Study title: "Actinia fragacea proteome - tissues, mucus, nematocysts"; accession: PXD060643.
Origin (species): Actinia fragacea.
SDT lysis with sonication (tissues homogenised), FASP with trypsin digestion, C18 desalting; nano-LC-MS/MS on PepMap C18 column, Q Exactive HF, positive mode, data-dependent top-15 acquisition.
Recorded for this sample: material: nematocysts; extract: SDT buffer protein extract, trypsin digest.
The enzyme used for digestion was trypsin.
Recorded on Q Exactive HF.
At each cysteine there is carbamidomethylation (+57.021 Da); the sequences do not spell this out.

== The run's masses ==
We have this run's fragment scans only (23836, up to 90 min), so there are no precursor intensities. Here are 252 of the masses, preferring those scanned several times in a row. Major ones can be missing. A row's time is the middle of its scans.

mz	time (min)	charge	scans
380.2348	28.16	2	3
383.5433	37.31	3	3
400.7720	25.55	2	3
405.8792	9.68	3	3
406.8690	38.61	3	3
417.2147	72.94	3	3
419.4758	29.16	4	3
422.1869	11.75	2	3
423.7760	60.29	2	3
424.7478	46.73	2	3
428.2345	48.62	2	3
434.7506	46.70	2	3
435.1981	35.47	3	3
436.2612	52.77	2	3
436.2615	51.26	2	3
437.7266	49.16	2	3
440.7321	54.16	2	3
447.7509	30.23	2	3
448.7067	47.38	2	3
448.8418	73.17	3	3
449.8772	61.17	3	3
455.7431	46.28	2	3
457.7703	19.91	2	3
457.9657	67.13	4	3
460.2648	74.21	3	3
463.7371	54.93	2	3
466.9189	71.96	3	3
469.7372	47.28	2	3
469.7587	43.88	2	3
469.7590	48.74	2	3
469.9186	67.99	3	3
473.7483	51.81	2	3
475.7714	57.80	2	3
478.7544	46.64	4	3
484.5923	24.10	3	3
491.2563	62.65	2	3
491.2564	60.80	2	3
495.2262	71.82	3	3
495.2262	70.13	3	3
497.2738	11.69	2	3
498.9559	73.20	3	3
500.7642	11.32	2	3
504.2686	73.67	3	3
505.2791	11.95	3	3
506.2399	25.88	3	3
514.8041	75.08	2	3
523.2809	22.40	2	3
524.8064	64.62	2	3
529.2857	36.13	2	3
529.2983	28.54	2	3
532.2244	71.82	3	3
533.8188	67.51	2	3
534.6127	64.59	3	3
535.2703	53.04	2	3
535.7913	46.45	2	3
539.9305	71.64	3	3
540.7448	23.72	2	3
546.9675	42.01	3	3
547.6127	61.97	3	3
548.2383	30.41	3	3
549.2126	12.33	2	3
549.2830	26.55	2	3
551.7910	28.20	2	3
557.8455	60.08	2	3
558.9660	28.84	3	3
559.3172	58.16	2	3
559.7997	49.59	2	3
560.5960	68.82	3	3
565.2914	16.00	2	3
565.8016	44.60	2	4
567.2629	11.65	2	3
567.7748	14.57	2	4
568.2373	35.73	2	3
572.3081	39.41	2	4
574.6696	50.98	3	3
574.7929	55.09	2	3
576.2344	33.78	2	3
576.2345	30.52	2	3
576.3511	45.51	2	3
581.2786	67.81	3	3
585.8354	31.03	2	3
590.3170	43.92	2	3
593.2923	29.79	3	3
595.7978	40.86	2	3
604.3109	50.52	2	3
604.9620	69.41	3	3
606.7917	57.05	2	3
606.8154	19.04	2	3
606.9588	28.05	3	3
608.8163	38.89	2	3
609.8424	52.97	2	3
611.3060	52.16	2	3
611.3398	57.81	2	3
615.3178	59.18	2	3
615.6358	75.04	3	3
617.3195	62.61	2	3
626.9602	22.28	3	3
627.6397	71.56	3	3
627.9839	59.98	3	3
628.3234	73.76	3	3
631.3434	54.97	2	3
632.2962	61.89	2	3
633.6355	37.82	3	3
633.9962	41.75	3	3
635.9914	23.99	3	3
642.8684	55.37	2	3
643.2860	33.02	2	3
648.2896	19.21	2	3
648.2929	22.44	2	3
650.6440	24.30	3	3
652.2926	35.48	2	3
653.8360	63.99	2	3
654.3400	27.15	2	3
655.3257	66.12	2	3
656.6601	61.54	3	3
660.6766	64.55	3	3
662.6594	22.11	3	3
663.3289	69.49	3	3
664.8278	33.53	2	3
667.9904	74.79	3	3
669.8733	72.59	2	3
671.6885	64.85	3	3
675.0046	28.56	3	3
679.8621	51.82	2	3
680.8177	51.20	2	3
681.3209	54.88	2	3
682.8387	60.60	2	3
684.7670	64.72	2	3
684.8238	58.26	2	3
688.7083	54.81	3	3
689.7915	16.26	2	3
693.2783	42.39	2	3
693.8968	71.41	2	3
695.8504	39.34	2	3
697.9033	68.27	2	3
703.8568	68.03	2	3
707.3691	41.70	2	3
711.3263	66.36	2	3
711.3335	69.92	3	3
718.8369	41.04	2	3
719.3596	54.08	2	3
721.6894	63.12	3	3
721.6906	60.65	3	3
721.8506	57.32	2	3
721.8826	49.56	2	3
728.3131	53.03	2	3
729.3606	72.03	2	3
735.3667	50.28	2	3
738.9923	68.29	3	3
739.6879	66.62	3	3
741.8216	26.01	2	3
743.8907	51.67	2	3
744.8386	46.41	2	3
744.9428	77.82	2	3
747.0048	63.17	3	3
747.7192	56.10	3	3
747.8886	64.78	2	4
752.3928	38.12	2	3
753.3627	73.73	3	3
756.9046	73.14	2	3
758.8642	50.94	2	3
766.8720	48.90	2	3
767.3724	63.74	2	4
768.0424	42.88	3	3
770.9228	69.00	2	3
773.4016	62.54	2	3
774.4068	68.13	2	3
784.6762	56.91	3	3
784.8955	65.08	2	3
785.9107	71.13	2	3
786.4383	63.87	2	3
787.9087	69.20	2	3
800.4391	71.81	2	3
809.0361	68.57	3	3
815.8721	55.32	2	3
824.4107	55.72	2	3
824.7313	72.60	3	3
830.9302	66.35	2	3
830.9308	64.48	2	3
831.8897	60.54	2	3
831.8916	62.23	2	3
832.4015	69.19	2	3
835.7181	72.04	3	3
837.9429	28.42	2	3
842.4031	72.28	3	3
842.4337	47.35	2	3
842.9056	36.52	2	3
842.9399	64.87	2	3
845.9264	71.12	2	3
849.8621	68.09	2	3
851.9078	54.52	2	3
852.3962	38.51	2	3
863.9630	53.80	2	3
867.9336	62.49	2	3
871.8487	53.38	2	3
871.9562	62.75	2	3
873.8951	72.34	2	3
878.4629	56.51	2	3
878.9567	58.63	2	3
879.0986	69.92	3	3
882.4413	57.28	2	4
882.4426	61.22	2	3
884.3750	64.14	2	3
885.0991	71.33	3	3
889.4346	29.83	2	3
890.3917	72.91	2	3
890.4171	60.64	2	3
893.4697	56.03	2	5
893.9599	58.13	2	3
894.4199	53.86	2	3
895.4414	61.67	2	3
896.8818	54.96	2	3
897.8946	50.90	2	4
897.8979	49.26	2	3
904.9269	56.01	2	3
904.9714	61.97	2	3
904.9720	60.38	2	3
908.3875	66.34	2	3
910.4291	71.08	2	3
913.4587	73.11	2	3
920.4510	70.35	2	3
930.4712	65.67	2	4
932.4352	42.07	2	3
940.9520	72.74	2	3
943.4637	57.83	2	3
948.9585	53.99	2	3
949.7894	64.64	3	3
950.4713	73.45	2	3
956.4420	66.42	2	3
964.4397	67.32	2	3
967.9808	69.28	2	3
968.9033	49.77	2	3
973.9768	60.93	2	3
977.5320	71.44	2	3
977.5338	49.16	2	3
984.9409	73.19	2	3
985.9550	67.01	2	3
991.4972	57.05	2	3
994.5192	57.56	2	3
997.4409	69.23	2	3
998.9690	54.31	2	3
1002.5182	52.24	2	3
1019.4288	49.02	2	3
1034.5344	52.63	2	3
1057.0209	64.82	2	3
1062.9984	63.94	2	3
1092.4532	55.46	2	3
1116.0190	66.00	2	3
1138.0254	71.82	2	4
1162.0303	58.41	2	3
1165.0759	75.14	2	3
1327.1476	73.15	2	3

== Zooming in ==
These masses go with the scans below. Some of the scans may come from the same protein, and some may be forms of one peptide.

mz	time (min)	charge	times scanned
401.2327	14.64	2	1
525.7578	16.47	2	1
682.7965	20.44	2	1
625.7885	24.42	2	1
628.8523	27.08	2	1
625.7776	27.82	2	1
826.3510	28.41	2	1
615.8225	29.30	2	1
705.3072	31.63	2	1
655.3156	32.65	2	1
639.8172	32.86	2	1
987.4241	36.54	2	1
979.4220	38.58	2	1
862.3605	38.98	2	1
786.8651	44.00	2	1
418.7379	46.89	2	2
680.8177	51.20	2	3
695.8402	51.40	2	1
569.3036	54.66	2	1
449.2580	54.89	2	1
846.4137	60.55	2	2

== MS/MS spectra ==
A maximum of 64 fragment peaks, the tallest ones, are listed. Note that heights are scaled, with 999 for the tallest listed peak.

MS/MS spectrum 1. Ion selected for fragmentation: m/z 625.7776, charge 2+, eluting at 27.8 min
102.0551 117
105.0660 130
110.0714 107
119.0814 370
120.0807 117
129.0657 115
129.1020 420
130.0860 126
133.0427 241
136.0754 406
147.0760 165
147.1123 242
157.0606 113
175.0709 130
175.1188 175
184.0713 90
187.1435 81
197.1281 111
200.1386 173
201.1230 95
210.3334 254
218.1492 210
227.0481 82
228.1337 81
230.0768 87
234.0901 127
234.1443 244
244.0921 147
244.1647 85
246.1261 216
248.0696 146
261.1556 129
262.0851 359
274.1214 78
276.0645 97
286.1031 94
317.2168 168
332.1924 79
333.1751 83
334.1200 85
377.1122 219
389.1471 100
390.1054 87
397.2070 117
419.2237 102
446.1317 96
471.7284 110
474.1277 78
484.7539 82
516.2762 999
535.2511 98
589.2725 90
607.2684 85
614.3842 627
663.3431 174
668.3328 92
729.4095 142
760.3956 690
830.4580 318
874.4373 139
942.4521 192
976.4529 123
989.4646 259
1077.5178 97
Proposed sequence: TCDNPFPSAGGK, probability 0.99
Fragment ions: 147.11 (y1+); 261.16 (y3+); 332.19 (y4+); 419.22 (y5+); 516.28 (y6+); 663.34 (y7+); 760.40 (y8+); 874.44 (y9+); 989.46 (y10+); 262.09 (b2+); 377.11 (b3+); 129.10 (y1-H2O+); 130.09 (y1-NH3+); 474.13 (b4-NH3+); 234.09 (a2+); 390.11 (internal CDN); 120.08 (imm(F)); 133.04 (imm(C(cam)))

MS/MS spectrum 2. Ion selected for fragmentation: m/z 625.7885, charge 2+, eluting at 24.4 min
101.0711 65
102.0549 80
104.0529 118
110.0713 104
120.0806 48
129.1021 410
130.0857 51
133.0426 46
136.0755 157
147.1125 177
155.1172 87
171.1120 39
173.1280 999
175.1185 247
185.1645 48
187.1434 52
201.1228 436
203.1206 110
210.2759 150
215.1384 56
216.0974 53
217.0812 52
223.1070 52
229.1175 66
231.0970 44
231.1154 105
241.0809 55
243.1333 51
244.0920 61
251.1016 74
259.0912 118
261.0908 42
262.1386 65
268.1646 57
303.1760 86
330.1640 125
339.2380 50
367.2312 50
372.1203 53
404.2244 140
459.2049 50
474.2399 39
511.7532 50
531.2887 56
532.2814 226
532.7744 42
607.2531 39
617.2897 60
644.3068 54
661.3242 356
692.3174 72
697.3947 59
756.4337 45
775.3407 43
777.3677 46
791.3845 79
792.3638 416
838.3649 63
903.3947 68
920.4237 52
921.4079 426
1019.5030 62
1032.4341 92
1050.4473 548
Proposed sequence: not identified

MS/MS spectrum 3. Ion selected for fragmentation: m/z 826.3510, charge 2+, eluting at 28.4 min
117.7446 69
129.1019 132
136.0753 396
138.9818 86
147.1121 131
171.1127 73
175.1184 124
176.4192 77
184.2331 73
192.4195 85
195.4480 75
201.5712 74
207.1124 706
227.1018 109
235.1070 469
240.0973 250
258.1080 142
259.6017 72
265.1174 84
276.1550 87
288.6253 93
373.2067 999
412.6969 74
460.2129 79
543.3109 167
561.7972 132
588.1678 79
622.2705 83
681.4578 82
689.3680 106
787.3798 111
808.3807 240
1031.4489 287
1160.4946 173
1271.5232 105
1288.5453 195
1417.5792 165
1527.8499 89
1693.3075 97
Proposed sequence: AYEQEDEEDGLPEK, probability 0.99
Fragment ions: 147.11 (y1+); 276.16 (y2+); 373.21 (y3+); 543.31 (y5+); 787.38 (y7+); 1031.45 (y9+); 1160.49 (y10+); 1288.55 (y11+); 1417.58 (y12+); 235.11 (b2+); 129.10 (y1-H2O+); 1271.52 (y11-NH3+); 207.11 (a2+); 171.11 (internal GL); 227.10 (internal PE); 240.10 (internal EQ-H2O); 258.11 (internal EQ); 136.08 (imm(Y))

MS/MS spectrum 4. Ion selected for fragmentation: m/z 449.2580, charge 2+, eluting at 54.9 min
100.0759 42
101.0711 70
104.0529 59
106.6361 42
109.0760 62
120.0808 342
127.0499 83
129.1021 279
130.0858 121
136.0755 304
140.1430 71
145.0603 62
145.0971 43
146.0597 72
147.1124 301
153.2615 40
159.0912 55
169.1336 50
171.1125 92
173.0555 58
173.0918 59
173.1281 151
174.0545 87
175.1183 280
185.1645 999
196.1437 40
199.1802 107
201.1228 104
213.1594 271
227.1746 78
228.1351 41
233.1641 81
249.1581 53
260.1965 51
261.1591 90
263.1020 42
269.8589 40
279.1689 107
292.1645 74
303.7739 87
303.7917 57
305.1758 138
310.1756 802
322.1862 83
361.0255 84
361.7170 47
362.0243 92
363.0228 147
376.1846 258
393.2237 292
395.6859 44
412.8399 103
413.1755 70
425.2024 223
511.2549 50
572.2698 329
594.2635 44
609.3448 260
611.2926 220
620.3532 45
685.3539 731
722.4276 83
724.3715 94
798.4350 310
Proposed sequence: VLLFDYK, probability 0.99
Fragment ions: 147.11 (y1+); 310.18 (y2+); 425.20 (y3+); 572.27 (y4+); 685.35 (y5+); 798.44 (y6+); 213.16 (b2+); 129.10 (y1-H2O+); 130.09 (y1-NH3+); 292.16 (y2-H2O+); 185.16 (a2+); 199.18 (internal LL-CO); 227.17 (internal LL); 233.16 (internal LF-CO); 261.16 (internal LF); 263.10 (internal FD); 376.18 (internal LFD); 120.08 (imm(F)); 136.08 (imm(Y))

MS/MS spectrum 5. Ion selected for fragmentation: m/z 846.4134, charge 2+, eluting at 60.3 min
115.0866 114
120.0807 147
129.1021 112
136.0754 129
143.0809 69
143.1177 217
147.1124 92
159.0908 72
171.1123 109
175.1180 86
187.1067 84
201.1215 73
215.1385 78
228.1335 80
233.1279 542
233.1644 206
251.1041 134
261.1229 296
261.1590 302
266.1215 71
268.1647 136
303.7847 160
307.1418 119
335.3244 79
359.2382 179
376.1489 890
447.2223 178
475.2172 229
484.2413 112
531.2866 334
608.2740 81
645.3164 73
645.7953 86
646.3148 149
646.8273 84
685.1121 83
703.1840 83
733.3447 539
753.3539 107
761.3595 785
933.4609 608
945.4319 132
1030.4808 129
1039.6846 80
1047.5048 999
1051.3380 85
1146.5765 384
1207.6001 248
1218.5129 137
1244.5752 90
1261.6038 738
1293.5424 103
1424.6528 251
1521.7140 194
Proposed sequence: GLPYDVNSLSDGDLAR, probability 0.99
Fragment ions: 175.12 (y1+); 359.24 (y3+); 531.29 (y5+); 646.31 (y6+); 733.34 (y7+); 933.46 (y9+); 1047.50 (y10+); 1146.58 (y11+); 1261.60 (y12+); 1424.65 (y13+); 1521.71 (y14+); 761.36 (y14++); 171.11 (b2+); 268.16 (b3+); 645.32 (b6+); 1030.48 (y10-NH3+); 1244.58 (y12-NH3+); 143.12 (a2+); 201.12 (internal SL); 233.13 (internal PY-CO); 261.12 (internal PY); 376.15 (internal PYD); 475.22 (internal PYDV); 136.08 (imm(Y))

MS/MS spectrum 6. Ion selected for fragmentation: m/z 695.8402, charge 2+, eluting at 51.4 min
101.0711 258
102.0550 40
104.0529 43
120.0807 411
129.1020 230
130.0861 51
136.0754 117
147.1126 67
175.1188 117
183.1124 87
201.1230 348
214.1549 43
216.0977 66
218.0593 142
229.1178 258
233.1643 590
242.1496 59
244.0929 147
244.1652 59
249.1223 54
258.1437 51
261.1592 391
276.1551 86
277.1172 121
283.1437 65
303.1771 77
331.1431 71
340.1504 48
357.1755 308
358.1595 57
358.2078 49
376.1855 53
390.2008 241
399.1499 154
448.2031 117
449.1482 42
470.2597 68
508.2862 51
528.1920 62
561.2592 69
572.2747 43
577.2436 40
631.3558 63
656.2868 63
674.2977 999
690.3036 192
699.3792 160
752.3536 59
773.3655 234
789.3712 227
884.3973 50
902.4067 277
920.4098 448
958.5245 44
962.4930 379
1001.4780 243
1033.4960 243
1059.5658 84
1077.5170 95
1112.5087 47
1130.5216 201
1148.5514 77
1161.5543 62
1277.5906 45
Proposed sequence: LFEVEVPEGDEK, probability 0.99
Fragment ions: 147.11 (y1+); 276.16 (y2+); 448.20 (y4+); 577.24 (y5+); 674.30 (y6+); 773.37 (y7+); 902.41 (y8+); 1001.48 (y9+); 1130.52 (y10+); 1277.59 (y11+); 261.16 (b2+); 390.20 (b3+); 129.10 (y1-H2O+); 130.09 (y1-NH3+); 258.14 (y2-H2O+); 656.29 (y6-H2O+); 884.40 (y8-H2O+); 1112.51 (y10-H2O+); 233.16 (a2+); 201.12 (internal EV-CO); 229.12 (internal EV); 249.12 (internal FE-CO); 277.12 (internal FE); 340.15 (internal EVE-H2O); 358.16 (internal EVE); 376.19 (internal FEV); 399.15 (internal PEGD); 528.19 (internal PEGDE); 102.06 (imm(E)); 120.08 (imm(F))

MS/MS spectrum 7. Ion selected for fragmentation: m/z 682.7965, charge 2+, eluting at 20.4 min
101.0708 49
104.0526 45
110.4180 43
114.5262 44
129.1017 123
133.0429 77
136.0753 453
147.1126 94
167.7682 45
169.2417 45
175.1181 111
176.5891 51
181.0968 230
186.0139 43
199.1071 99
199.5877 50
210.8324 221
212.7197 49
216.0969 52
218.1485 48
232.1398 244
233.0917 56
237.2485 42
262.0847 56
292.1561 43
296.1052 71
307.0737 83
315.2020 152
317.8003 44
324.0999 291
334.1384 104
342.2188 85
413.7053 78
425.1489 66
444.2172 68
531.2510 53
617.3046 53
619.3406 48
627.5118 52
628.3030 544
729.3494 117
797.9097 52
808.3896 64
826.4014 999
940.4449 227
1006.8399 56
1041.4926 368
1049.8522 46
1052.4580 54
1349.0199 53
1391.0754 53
Proposed sequence: YCTNPTPSPDGR, probability 0.99
Fragment ions: 175.12 (y1+); 232.14 (y2+); 444.22 (y4+); 531.25 (y5+); 628.30 (y6+); 729.35 (y7+); 826.40 (y8+); 413.71 (y8++); 940.44 (y9+); 1041.49 (y10+); 324.10 (b2+); 425.15 (b3+); 808.39 (y8-H2O+); 296.11 (a2+); 181.10 (internal PT-H2O); 199.11 (internal PT); 216.10 (internal TN); 262.08 (internal CT); 133.04 (imm(C(cam))); 136.08 (imm(Y))

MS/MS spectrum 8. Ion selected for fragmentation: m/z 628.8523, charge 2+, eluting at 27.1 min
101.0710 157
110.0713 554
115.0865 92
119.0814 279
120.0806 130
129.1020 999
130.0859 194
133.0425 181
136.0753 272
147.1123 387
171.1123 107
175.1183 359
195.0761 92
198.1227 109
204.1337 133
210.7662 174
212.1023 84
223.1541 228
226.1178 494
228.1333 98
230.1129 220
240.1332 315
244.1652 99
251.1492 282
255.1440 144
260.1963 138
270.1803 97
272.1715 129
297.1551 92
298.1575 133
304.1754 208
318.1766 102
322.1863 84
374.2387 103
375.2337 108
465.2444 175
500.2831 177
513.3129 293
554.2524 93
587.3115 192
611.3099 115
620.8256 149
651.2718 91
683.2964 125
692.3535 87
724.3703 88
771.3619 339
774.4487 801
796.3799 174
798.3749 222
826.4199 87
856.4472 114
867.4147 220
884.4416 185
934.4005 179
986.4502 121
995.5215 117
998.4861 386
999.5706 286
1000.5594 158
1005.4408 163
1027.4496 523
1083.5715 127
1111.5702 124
Proposed sequence: KEPQPLVFNGK, probability 0.99
Fragment ions: 147.11 (y1+); 204.13 (y2+); 318.18 (y3+); 465.24 (y4+); 774.45 (y7+); 500.28 (y9++); 129.10 (y1-H2O+); 130.09 (y1-NH3+); 1111.57 (y10-NH3+); 240.13 (b2-H2O+); 101.07 (imm(Q)); 120.08 (imm(F))
Apparently also in the isolation window: TQCALEEYSR [z=2] - 175.12 (y1+); 230.11 (b2+); 554.25 (y4+); 683.30 (y5+); 796.38 (y6+); 867.41 (y7+); 1027.45 (y8+)

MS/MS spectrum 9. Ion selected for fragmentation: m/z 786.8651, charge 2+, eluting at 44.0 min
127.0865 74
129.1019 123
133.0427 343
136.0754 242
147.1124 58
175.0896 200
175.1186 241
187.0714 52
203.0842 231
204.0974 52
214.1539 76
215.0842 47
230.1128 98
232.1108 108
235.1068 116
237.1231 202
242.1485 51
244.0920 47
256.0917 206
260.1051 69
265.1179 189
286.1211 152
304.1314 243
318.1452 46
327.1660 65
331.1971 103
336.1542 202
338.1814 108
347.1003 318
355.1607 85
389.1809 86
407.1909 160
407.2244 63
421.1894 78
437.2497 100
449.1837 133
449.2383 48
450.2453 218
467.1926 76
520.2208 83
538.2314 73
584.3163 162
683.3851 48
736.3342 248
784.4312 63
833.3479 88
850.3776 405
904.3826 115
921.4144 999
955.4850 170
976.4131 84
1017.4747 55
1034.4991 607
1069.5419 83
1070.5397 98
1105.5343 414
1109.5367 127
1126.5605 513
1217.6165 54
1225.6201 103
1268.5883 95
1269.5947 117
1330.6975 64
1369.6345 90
Proposed sequence: ADCVGNGNTVFVYR selected as M+1, probability 0.99
Fragment ions: 175.12 (y1+); 338.18 (y2+); 437.25 (y3+); 584.32 (y4+); 683.39 (y5+); 784.43 (y6+); 1069.54 (y9+); 1126.56 (y10+); 1225.62 (y11+); 187.07 (b2+); 347.10 (b3+); 1109.54 (y10-NH3+); 133.04 (imm(C(cam))); 136.08 (imm(Y)); 1070.54 (y9+ 13C)

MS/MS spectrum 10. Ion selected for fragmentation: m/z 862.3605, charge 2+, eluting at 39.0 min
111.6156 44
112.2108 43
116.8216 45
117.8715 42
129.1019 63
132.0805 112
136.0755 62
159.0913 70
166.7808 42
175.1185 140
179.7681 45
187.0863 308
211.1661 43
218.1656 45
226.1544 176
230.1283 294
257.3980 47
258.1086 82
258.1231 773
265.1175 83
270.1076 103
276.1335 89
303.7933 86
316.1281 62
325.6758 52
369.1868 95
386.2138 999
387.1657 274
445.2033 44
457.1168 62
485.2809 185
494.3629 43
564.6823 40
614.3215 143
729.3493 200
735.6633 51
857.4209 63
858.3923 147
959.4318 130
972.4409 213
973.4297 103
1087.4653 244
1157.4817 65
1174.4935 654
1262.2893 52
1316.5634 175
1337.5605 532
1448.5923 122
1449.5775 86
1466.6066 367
Proposed sequence: AWEYSDNEDEVPNR, probability 0.99
Fragment ions: 175.12 (y1+); 386.21 (y3+); 485.28 (y4+); 614.32 (y5+); 729.35 (y6+); 858.39 (y7+); 972.44 (y8+); 1087.47 (y9+); 1174.49 (y10+); 1337.56 (y11+); 1466.61 (y12+); 258.12 (b2+); 387.17 (b3+); 369.19 (y3-NH3+); 1157.48 (y10-NH3+); 1448.59 (y12-H2O+); 1449.58 (y12-NH3+); 230.13 (a2+); 316.13 (internal WE); 136.08 (imm(Y)); 159.09 (imm(W))

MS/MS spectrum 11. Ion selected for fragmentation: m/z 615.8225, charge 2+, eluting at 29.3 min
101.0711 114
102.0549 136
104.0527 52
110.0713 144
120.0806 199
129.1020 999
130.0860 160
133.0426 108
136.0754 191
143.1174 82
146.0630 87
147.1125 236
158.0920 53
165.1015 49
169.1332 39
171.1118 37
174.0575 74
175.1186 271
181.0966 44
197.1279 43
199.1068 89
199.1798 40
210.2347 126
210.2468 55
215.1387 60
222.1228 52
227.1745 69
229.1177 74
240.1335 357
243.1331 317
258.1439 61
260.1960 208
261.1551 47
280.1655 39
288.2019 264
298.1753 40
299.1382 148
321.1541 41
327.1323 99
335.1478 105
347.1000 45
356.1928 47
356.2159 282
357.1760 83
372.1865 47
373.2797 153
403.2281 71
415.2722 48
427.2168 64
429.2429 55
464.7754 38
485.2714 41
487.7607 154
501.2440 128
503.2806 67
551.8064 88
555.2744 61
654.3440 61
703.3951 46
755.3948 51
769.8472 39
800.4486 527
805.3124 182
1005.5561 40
Proposed sequence: [Acetyl]-MEKPTVEQVK, probability 0.99
Fragment ions: 147.11 (y1+); 503.28 (y4+); 703.40 (y6+); 800.45 (y7+); 464.78 (y8++); 174.06 (b1+); 129.10 (y1-H2O+); 130.09 (y1-NH3+); 485.27 (y4-H2O+); 146.06 (a1+); 101.07 (imm(Q)); 102.05 (imm(E)); 104.05 (imm(M))

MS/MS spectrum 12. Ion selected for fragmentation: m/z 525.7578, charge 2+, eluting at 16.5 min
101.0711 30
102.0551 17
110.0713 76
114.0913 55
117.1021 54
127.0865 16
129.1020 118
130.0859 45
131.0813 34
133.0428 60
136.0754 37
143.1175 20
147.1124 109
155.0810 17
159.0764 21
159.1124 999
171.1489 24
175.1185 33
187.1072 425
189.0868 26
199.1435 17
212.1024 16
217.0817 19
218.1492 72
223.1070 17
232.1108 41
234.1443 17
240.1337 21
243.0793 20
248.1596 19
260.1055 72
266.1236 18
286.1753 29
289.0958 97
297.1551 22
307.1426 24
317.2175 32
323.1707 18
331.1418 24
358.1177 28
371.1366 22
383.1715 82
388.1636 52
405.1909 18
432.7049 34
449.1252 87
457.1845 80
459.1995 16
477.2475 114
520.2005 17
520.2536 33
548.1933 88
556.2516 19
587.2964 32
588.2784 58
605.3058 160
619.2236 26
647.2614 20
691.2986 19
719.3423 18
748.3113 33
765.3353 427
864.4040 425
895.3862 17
Proposed sequence: SVVCQCVAK, probability 0.99
Fragment ions: 147.11 (y1+); 218.15 (y2+); 317.22 (y3+); 477.25 (y4+); 605.31 (y5+); 765.34 (y6+); 383.17 (y6++); 864.40 (y7+); 432.70 (y7++); 187.11 (b2+); 286.18 (b3+); 129.10 (y1-H2O+); 130.09 (y1-NH3+); 588.28 (y5-NH3+); 748.31 (y6-NH3+); 556.25 (b5-H2O+); 159.11 (a2+); 171.15 (internal VV-CO); 199.14 (internal VV); 232.11 (internal VC-CO); 260.11 (internal VC); 289.10 (internal CQ); 331.14 (internal CVA); 388.16 (internal VCQ); 449.13 (internal CQC); 459.20 (internal QCVA); 548.19 (internal VCQC); 101.07 (imm(Q)); 133.04 (imm(C(cam)))

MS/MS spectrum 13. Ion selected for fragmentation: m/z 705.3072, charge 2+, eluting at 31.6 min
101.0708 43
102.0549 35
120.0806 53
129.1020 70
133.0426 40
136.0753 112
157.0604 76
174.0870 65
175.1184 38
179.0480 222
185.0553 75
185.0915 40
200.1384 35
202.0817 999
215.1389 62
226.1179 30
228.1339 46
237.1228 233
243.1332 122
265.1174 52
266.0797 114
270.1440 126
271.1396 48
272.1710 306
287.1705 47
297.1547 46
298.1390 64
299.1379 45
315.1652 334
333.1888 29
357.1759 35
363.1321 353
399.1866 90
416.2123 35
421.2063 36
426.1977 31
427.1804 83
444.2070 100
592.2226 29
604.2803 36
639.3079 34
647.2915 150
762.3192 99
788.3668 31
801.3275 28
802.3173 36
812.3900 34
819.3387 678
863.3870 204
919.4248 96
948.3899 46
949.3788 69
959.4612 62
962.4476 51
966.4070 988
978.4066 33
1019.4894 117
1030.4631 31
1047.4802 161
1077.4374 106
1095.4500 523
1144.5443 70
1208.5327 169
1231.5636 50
Proposed sequence: SNLEFGDRQPSC, probability 0.99
Fragment ions: 179.05 (y1+); 266.08 (y2+); 363.13 (y3+); 647.29 (y5+); 762.32 (y6+); 819.34 (y7+); 966.41 (y8+); 1095.45 (y9+); 1208.53 (y10+); 202.08 (b2+); 315.17 (b3+); 444.21 (b4+); 919.42 (b8+); 1047.48 (b9+); 1144.54 (b10+); 1231.56 (b11+); 801.33 (y7-H2O+); 802.32 (y7-NH3+); 948.39 (y8-H2O+); 949.38 (y8-NH3+); 1077.44 (y9-H2O+); 185.06 (b2-NH3+); 297.15 (b3-H2O+); 298.14 (b3-NH3+); 426.20 (b4-H2O+); 427.18 (b4-NH3+); 1030.46 (b9-NH3+); 174.09 (a2+); 287.17 (a3+); 416.21 (a4+); 1019.49 (a9+); 185.09 (internal PS); 200.14 (internal NL-CO); 215.14 (internal LE-CO); 226.12 (internal QP); 228.13 (internal NL); 243.13 (internal LE); 357.18 (internal NLE); 101.07 (imm(Q)); 102.05 (imm(E)); 120.08 (imm(F)); 133.04 (imm(C(cam)))

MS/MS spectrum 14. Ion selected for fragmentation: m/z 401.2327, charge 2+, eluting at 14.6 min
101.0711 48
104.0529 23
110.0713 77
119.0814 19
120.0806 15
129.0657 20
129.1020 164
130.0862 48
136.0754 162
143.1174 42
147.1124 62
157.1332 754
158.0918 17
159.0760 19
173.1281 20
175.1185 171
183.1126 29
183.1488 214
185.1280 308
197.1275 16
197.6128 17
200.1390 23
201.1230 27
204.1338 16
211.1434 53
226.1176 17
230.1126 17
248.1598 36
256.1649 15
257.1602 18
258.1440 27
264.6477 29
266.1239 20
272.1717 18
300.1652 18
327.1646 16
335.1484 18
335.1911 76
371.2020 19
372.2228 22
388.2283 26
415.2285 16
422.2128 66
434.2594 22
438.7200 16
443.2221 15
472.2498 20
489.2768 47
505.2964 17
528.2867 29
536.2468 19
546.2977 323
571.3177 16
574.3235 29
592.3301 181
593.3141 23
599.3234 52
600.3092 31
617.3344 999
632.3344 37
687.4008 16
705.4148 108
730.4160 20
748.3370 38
Proposed sequence: ALAGTNVR, probability 0.99
Fragment ions: 175.12 (y1+); 388.23 (y3+); 489.28 (y4+); 546.30 (y5+); 617.33 (y6+); 730.42 (y7+); 185.13 (b2+); 256.16 (b3+); 158.09 (y1-NH3+); 257.16 (y2-NH3+); 371.20 (y3-NH3+); 472.25 (y4-NH3+); 264.65 (y5-H2O++); 599.32 (y6-H2O+); 600.31 (y6-NH3+); 300.17 (y6-H2O++); 157.13 (a2+); 101.07 (internal AG-CO); 129.07 (internal AG); 159.08 (internal GT); 230.11 (internal AGT)

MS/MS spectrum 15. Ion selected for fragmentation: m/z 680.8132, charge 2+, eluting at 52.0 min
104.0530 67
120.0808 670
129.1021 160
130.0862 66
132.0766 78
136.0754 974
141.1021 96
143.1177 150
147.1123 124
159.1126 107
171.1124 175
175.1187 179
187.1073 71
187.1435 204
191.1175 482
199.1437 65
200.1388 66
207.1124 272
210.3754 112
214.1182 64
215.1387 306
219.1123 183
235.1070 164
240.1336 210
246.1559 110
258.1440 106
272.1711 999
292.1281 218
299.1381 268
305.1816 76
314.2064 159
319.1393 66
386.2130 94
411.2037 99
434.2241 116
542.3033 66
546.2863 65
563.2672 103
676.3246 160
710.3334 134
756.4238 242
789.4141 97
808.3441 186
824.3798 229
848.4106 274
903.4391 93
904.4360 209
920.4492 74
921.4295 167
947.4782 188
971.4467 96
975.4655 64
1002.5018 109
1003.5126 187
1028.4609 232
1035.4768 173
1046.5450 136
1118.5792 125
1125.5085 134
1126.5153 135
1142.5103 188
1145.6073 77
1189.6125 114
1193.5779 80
Proposed sequence: AFNGFNFEEGTK, probability 0.99
Fragment ions: 147.11 (y1+); 305.18 (y3+); 434.22 (y4+); 563.27 (y5+); 710.33 (y6+); 824.38 (y7+); 971.45 (y8+); 1028.46 (y9+); 1142.51 (y10+); 219.11 (b2+); 129.10 (y1-H2O+); 130.09 (y1-NH3+); 191.12 (a2+); 319.14 (internal FNG); 120.08 (imm(F))

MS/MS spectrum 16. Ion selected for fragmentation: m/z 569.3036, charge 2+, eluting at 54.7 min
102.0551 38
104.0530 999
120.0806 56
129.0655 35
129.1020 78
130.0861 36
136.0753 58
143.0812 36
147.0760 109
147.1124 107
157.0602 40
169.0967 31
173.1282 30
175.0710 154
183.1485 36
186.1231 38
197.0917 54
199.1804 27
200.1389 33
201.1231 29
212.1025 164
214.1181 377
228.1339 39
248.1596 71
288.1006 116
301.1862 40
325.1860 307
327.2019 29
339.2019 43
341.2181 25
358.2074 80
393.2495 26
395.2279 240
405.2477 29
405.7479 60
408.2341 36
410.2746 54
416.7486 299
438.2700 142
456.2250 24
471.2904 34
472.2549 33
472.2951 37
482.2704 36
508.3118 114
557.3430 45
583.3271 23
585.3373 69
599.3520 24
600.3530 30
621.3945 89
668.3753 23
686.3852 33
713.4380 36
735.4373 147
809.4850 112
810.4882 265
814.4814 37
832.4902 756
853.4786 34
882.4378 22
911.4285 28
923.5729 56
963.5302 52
Proposed sequence: ASM[Oxidation]PNLIFTK, probability 0.99
Fragment ions: 147.11 (y1+); 248.16 (y2+); 395.23 (y3+); 508.31 (y4+); 621.39 (y5+); 735.44 (y6+); 832.49 (y7+); 416.75 (y7++); 129.10 (y1-H2O+); 130.09 (y1-NH3+); 814.48 (y7-H2O+); 408.23 (y7-NH3++); 288.10 (b3-H2O+); 200.14 (internal NL-CO); 212.10 (internal PN); 228.13 (internal NL); 325.19 (internal PNL); 341.22 (internal NLI); 438.27 (internal PNLI); 585.34 (internal PNLIF); 686.39 (internal PNLIFT); 104.05 (imm(M)); 120.08 (imm(F))
Apparently also in the isolation window: VNLPIQLGPGK [z=2] - 214.12 (b2+); 301.19 (y3+); 327.20 (b3+); 358.21 (y4+); 471.29 (y5+); 599.35 (y6+); 809.49 (y8+)

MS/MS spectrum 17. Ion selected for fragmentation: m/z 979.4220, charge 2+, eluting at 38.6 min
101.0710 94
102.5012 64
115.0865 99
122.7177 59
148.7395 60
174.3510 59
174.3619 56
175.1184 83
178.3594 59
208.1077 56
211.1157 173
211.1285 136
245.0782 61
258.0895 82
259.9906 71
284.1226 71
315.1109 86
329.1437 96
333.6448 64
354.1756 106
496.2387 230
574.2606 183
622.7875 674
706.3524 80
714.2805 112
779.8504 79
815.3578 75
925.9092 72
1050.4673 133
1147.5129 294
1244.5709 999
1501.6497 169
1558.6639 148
Proposed sequence: AEQAGPCPPPCSGPFTER, probability 0.90
Fragment ions: 175.12 (y1+); 706.35 (y6+); 1050.47 (y9+); 1147.51 (y10+); 574.26 (y10++); 1244.57 (y11+); 622.79 (y11++); 1501.65 (y13+); 1558.66 (y14+); 779.85 (y14++); 815.36 (y15++); 329.14 (b3+); 714.28 (b7+); 258.09 (internal PC); 315.11 (internal GPC); 354.18 (internal QAGP); 101.07 (imm(Q))

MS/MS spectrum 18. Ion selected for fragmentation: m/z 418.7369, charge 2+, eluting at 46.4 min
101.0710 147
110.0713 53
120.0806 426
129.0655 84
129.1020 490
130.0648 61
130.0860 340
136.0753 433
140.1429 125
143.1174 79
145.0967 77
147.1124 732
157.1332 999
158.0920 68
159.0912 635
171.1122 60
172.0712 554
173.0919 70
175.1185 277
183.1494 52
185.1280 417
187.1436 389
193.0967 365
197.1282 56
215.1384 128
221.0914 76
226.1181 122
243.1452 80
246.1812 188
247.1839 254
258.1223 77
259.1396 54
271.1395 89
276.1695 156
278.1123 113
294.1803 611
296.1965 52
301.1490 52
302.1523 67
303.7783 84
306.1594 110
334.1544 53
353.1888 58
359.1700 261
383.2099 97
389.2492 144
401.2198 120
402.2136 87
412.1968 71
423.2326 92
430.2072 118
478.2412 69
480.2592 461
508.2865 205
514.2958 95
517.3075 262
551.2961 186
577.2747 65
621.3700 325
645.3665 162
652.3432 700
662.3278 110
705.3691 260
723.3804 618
Proposed sequence: LATAWFK, probability 0.99
Fragment ions: 147.11 (y1+); 294.18 (y2+); 480.26 (y3+); 551.30 (y4+); 652.34 (y5+); 723.38 (y6+); 185.13 (b2+); 129.10 (y1-H2O+); 130.09 (y1-NH3+); 276.17 (y2-H2O+); 705.37 (y6-H2O+); 353.19 (y6-H2O++); 157.13 (a2+); 145.10 (internal AT-CO); 173.09 (internal AT); 258.12 (internal AW); 306.16 (internal WF-CO); 334.15 (internal WF); 359.17 (internal TAW); 430.21 (internal ATAW); 120.08 (imm(F)); 159.09 (imm(W))
Apparently also in the isolation window: GYGYGLGAGALTR [z=3] - 175.12 (y1+); 221.09 (b2+); 278.11 (b3+); 389.25 (y3+); 517.31 (y5+); 645.37 (y7+)

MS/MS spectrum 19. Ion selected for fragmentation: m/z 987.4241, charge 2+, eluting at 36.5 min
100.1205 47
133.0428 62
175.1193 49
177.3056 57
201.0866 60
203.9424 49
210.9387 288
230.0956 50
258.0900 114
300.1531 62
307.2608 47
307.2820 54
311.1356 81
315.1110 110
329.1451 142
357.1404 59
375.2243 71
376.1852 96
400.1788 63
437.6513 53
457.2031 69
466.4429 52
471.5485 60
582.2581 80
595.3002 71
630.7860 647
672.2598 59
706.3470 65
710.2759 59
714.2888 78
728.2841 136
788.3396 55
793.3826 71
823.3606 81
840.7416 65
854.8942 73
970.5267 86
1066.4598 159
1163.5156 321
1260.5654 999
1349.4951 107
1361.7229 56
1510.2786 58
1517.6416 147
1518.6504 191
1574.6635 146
Against scan 17, the neutral mass is about 16.00 Da heavier. The peaks in common include scan 17's b3+, b7+, y1+ and y6+. Shifted by that mass, divided by the ion's charge: scan 17's y9+ to 1066.46, y10+ to 1163.52, y10++ to 582.26, y11+ to 1260.57, y11++ to 630.79.
Proposed sequence: AEQAGPCPPP[Oxidation]CSGPFTER, probability 0.70
Fragment ions: 175.12 (y1+); 706.35 (y6+); 793.38 (y7+); 1066.46 (y9+); 1163.52 (y10+); 582.26 (y10++); 1260.57 (y11+); 630.79 (y11++); 1517.64 (y13+); 1574.66 (y14+); 823.36 (y15++); 201.09 (b2+); 329.15 (b3+); 400.18 (b4+); 457.20 (b5+); 714.29 (b7+); 311.14 (b3-H2O+); 230.10 (internal PC-CO); 258.09 (internal PC); 315.11 (internal GPC); 133.04 (imm(C(cam))); 1518.65 (y13+ 13C)

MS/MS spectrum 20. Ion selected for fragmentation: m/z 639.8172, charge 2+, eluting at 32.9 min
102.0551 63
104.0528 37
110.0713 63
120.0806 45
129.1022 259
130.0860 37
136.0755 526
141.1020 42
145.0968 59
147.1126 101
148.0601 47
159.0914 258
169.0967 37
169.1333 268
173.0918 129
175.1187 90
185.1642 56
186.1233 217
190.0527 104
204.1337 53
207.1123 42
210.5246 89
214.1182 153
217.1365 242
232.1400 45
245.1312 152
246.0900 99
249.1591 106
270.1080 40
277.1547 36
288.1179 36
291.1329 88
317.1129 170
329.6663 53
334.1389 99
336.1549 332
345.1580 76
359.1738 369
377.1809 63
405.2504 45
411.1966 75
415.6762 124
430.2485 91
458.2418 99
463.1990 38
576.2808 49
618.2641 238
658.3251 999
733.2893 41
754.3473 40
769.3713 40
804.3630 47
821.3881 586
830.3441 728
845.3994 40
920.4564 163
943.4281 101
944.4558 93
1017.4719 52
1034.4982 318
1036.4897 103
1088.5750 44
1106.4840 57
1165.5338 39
Proposed sequence: LMNVYPNNTGR, probability 0.99
Fragment ions: 175.12 (y1+); 232.14 (y2+); 658.33 (y6+); 329.67 (y6++); 821.39 (y7+); 411.20 (y7++); 920.46 (y8+); 1034.50 (y9+); 1165.53 (y10+); 245.13 (b2+); 359.17 (b3+); 458.24 (b4+); 804.36 (y7-NH3+); 1017.47 (y9-NH3+); 217.14 (a2+); 430.25 (a4+); 186.12 (internal NV-CO); 214.12 (internal NV); 246.09 (internal MN); 345.16 (internal MNV); 377.18 (internal NVY); 104.05 (imm(M)); 136.08 (imm(Y))

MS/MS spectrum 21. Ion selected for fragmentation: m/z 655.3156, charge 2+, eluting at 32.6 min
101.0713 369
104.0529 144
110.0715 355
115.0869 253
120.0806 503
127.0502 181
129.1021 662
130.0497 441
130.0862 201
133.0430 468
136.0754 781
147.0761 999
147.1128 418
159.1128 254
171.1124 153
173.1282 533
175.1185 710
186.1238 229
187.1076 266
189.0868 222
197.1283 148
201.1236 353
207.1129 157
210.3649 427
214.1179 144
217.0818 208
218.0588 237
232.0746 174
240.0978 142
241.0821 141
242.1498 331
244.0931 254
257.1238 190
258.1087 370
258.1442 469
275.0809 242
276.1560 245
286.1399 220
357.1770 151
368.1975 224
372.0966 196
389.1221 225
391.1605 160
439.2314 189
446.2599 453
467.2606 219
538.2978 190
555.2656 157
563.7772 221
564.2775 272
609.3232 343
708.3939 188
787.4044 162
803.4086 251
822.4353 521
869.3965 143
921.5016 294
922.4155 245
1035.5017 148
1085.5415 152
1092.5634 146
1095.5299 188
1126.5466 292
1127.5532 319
Proposed sequence: CGGNVNVYGIEK, probability 0.99
Fragment ions: 147.11 (y1+); 276.16 (y2+); 446.26 (y4+); 609.32 (y5+); 708.39 (y6+); 822.44 (y7+); 921.50 (y8+); 1092.56 (y10+); 218.06 (b2+); 275.08 (b3+); 389.12 (b4+); 129.10 (y1-H2O+); 130.09 (y1-NH3+); 258.14 (y2-H2O+); 372.10 (b4-NH3+); 133.04 (a1+); 136.08 (imm(Y))

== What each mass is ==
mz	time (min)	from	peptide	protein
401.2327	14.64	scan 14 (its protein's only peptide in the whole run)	ALAGTNVR	Kynurenine--oxoglutarate transaminase 3-like (A0A6P8HMP6) (rests on one peptide)
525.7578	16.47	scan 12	SVVCQCVAK	Uncharacterized protein LOC116308508 (A0A6P8JEH2)
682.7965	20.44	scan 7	YCTNPTPSPDGR	Uncharacterized protein LOC116293538 isoform X1 (A0A6P8HKE0)
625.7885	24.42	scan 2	unknown	-
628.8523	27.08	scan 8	KEPQPLVFNGK	Protein DEK-like (A0A6P8ITV5)
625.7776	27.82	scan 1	TCDNPFPSAGGK	Uncharacterized protein LOC116293538 isoform X1 (A0A6P8HKE0)
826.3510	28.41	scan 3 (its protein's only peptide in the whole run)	AYEQEDEEDGLPEK	Paraspeckle component 1-like (A0A6P8H8D3) (rests on one peptide)
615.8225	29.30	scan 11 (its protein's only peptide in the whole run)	[Acetyl]-MEKPTVEQVK	Transportin-3 (A0A6P8IGQ5) (rests on one peptide)
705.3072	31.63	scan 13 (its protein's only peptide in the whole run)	SNLEFGDRQPSC	Uncharacterized protein LOC116306956 (A0A6P8J6W2) (rests on one peptide)
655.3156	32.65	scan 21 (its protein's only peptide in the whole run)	CGGNVNVYGIEK	Metalloendopeptidase (A0A6P8HTF8) (rests on one peptide)
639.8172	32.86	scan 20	LMNVYPNNTGR	Trichohyalin-like (A0A6P8HY01)
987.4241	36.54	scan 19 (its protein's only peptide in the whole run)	AEQAGPCPPP[Oxidation]CSGPFTER (uncertain)	WAS/WASL-interacting protein family member 3-like isoform X1 (A0A6P8HNZ8), if the peptide is right (rests on one peptide)
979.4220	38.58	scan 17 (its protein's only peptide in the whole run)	AEQAGPCPPPCSGPFTER	WAS/WASL-interacting protein family member 3-like isoform X1 (A0A6P8HNZ8) (rests on one peptide)
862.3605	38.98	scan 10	AWEYSDNEDEVPNR	Lamina-associated polypeptide 2-like isoform X1 (A0A6P8IGT1)
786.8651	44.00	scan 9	ADCVGNGNTVFVYR selected as M+1	Uncharacterized protein LOC116308508 (A0A6P8JEH2)
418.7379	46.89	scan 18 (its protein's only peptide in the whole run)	LATAWFK	PAT complex subunit CCDC47 (A0A6P8INP2) (rests on one peptide)
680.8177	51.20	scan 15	AFNGFNFEEGTK	Protein DEK-like (A0A6P8ITV5)
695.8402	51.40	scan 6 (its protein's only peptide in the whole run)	LFEVEVPEGDEK	Vesicular integral-membrane protein VIP36-like (A0A6P8I771) (rests on one peptide)
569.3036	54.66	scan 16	ASM[Oxidation]PNLIFTK	Uncharacterized protein LOC116308508 (A0A6P8JEH2)
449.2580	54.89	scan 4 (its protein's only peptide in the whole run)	VLLFDYK	B-cell lymphoma 3 protein-like (A0A6P8HYP4) (rests on one peptide)
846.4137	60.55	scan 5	GLPYDVNSLSDGDLAR	Lamina-associated polypeptide 2-like isoform X1 (A0A6P8IGT1)

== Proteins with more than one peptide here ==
- Scans 1 and 7: 2 peptides of Uncharacterized protein LOC116293538 isoform X1 (LOC116293538, A0A6P8HKE0, Actinia tenebrosa). These scans cover residues 1094-1105 and 1565-1576 of its 4574 residues.
- Scans 5 and 10: 2 peptides of Lamina-associated polypeptide 2-like isoform X1 (LOC116301086, A0A6P8IGT1, Actinia tenebrosa). These scans cover residues 89-104 and 151-164 of its 306 residues.
- Scans 8 and 15: 2 peptides of Protein DEK-like (LOC116304107, A0A6P8ITV5, Actinia tenebrosa). These scans cover residues 101-111 and 156-167 of its 327 residues.
- Scans 9, 12 and 16: 3 peptides of Uncharacterized protein LOC116308508 (LOC116308508, A0A6P8JEH2, Actinia tenebrosa). These scans cover residues 43-52, 65-73 and 117-130 of its 173 residues.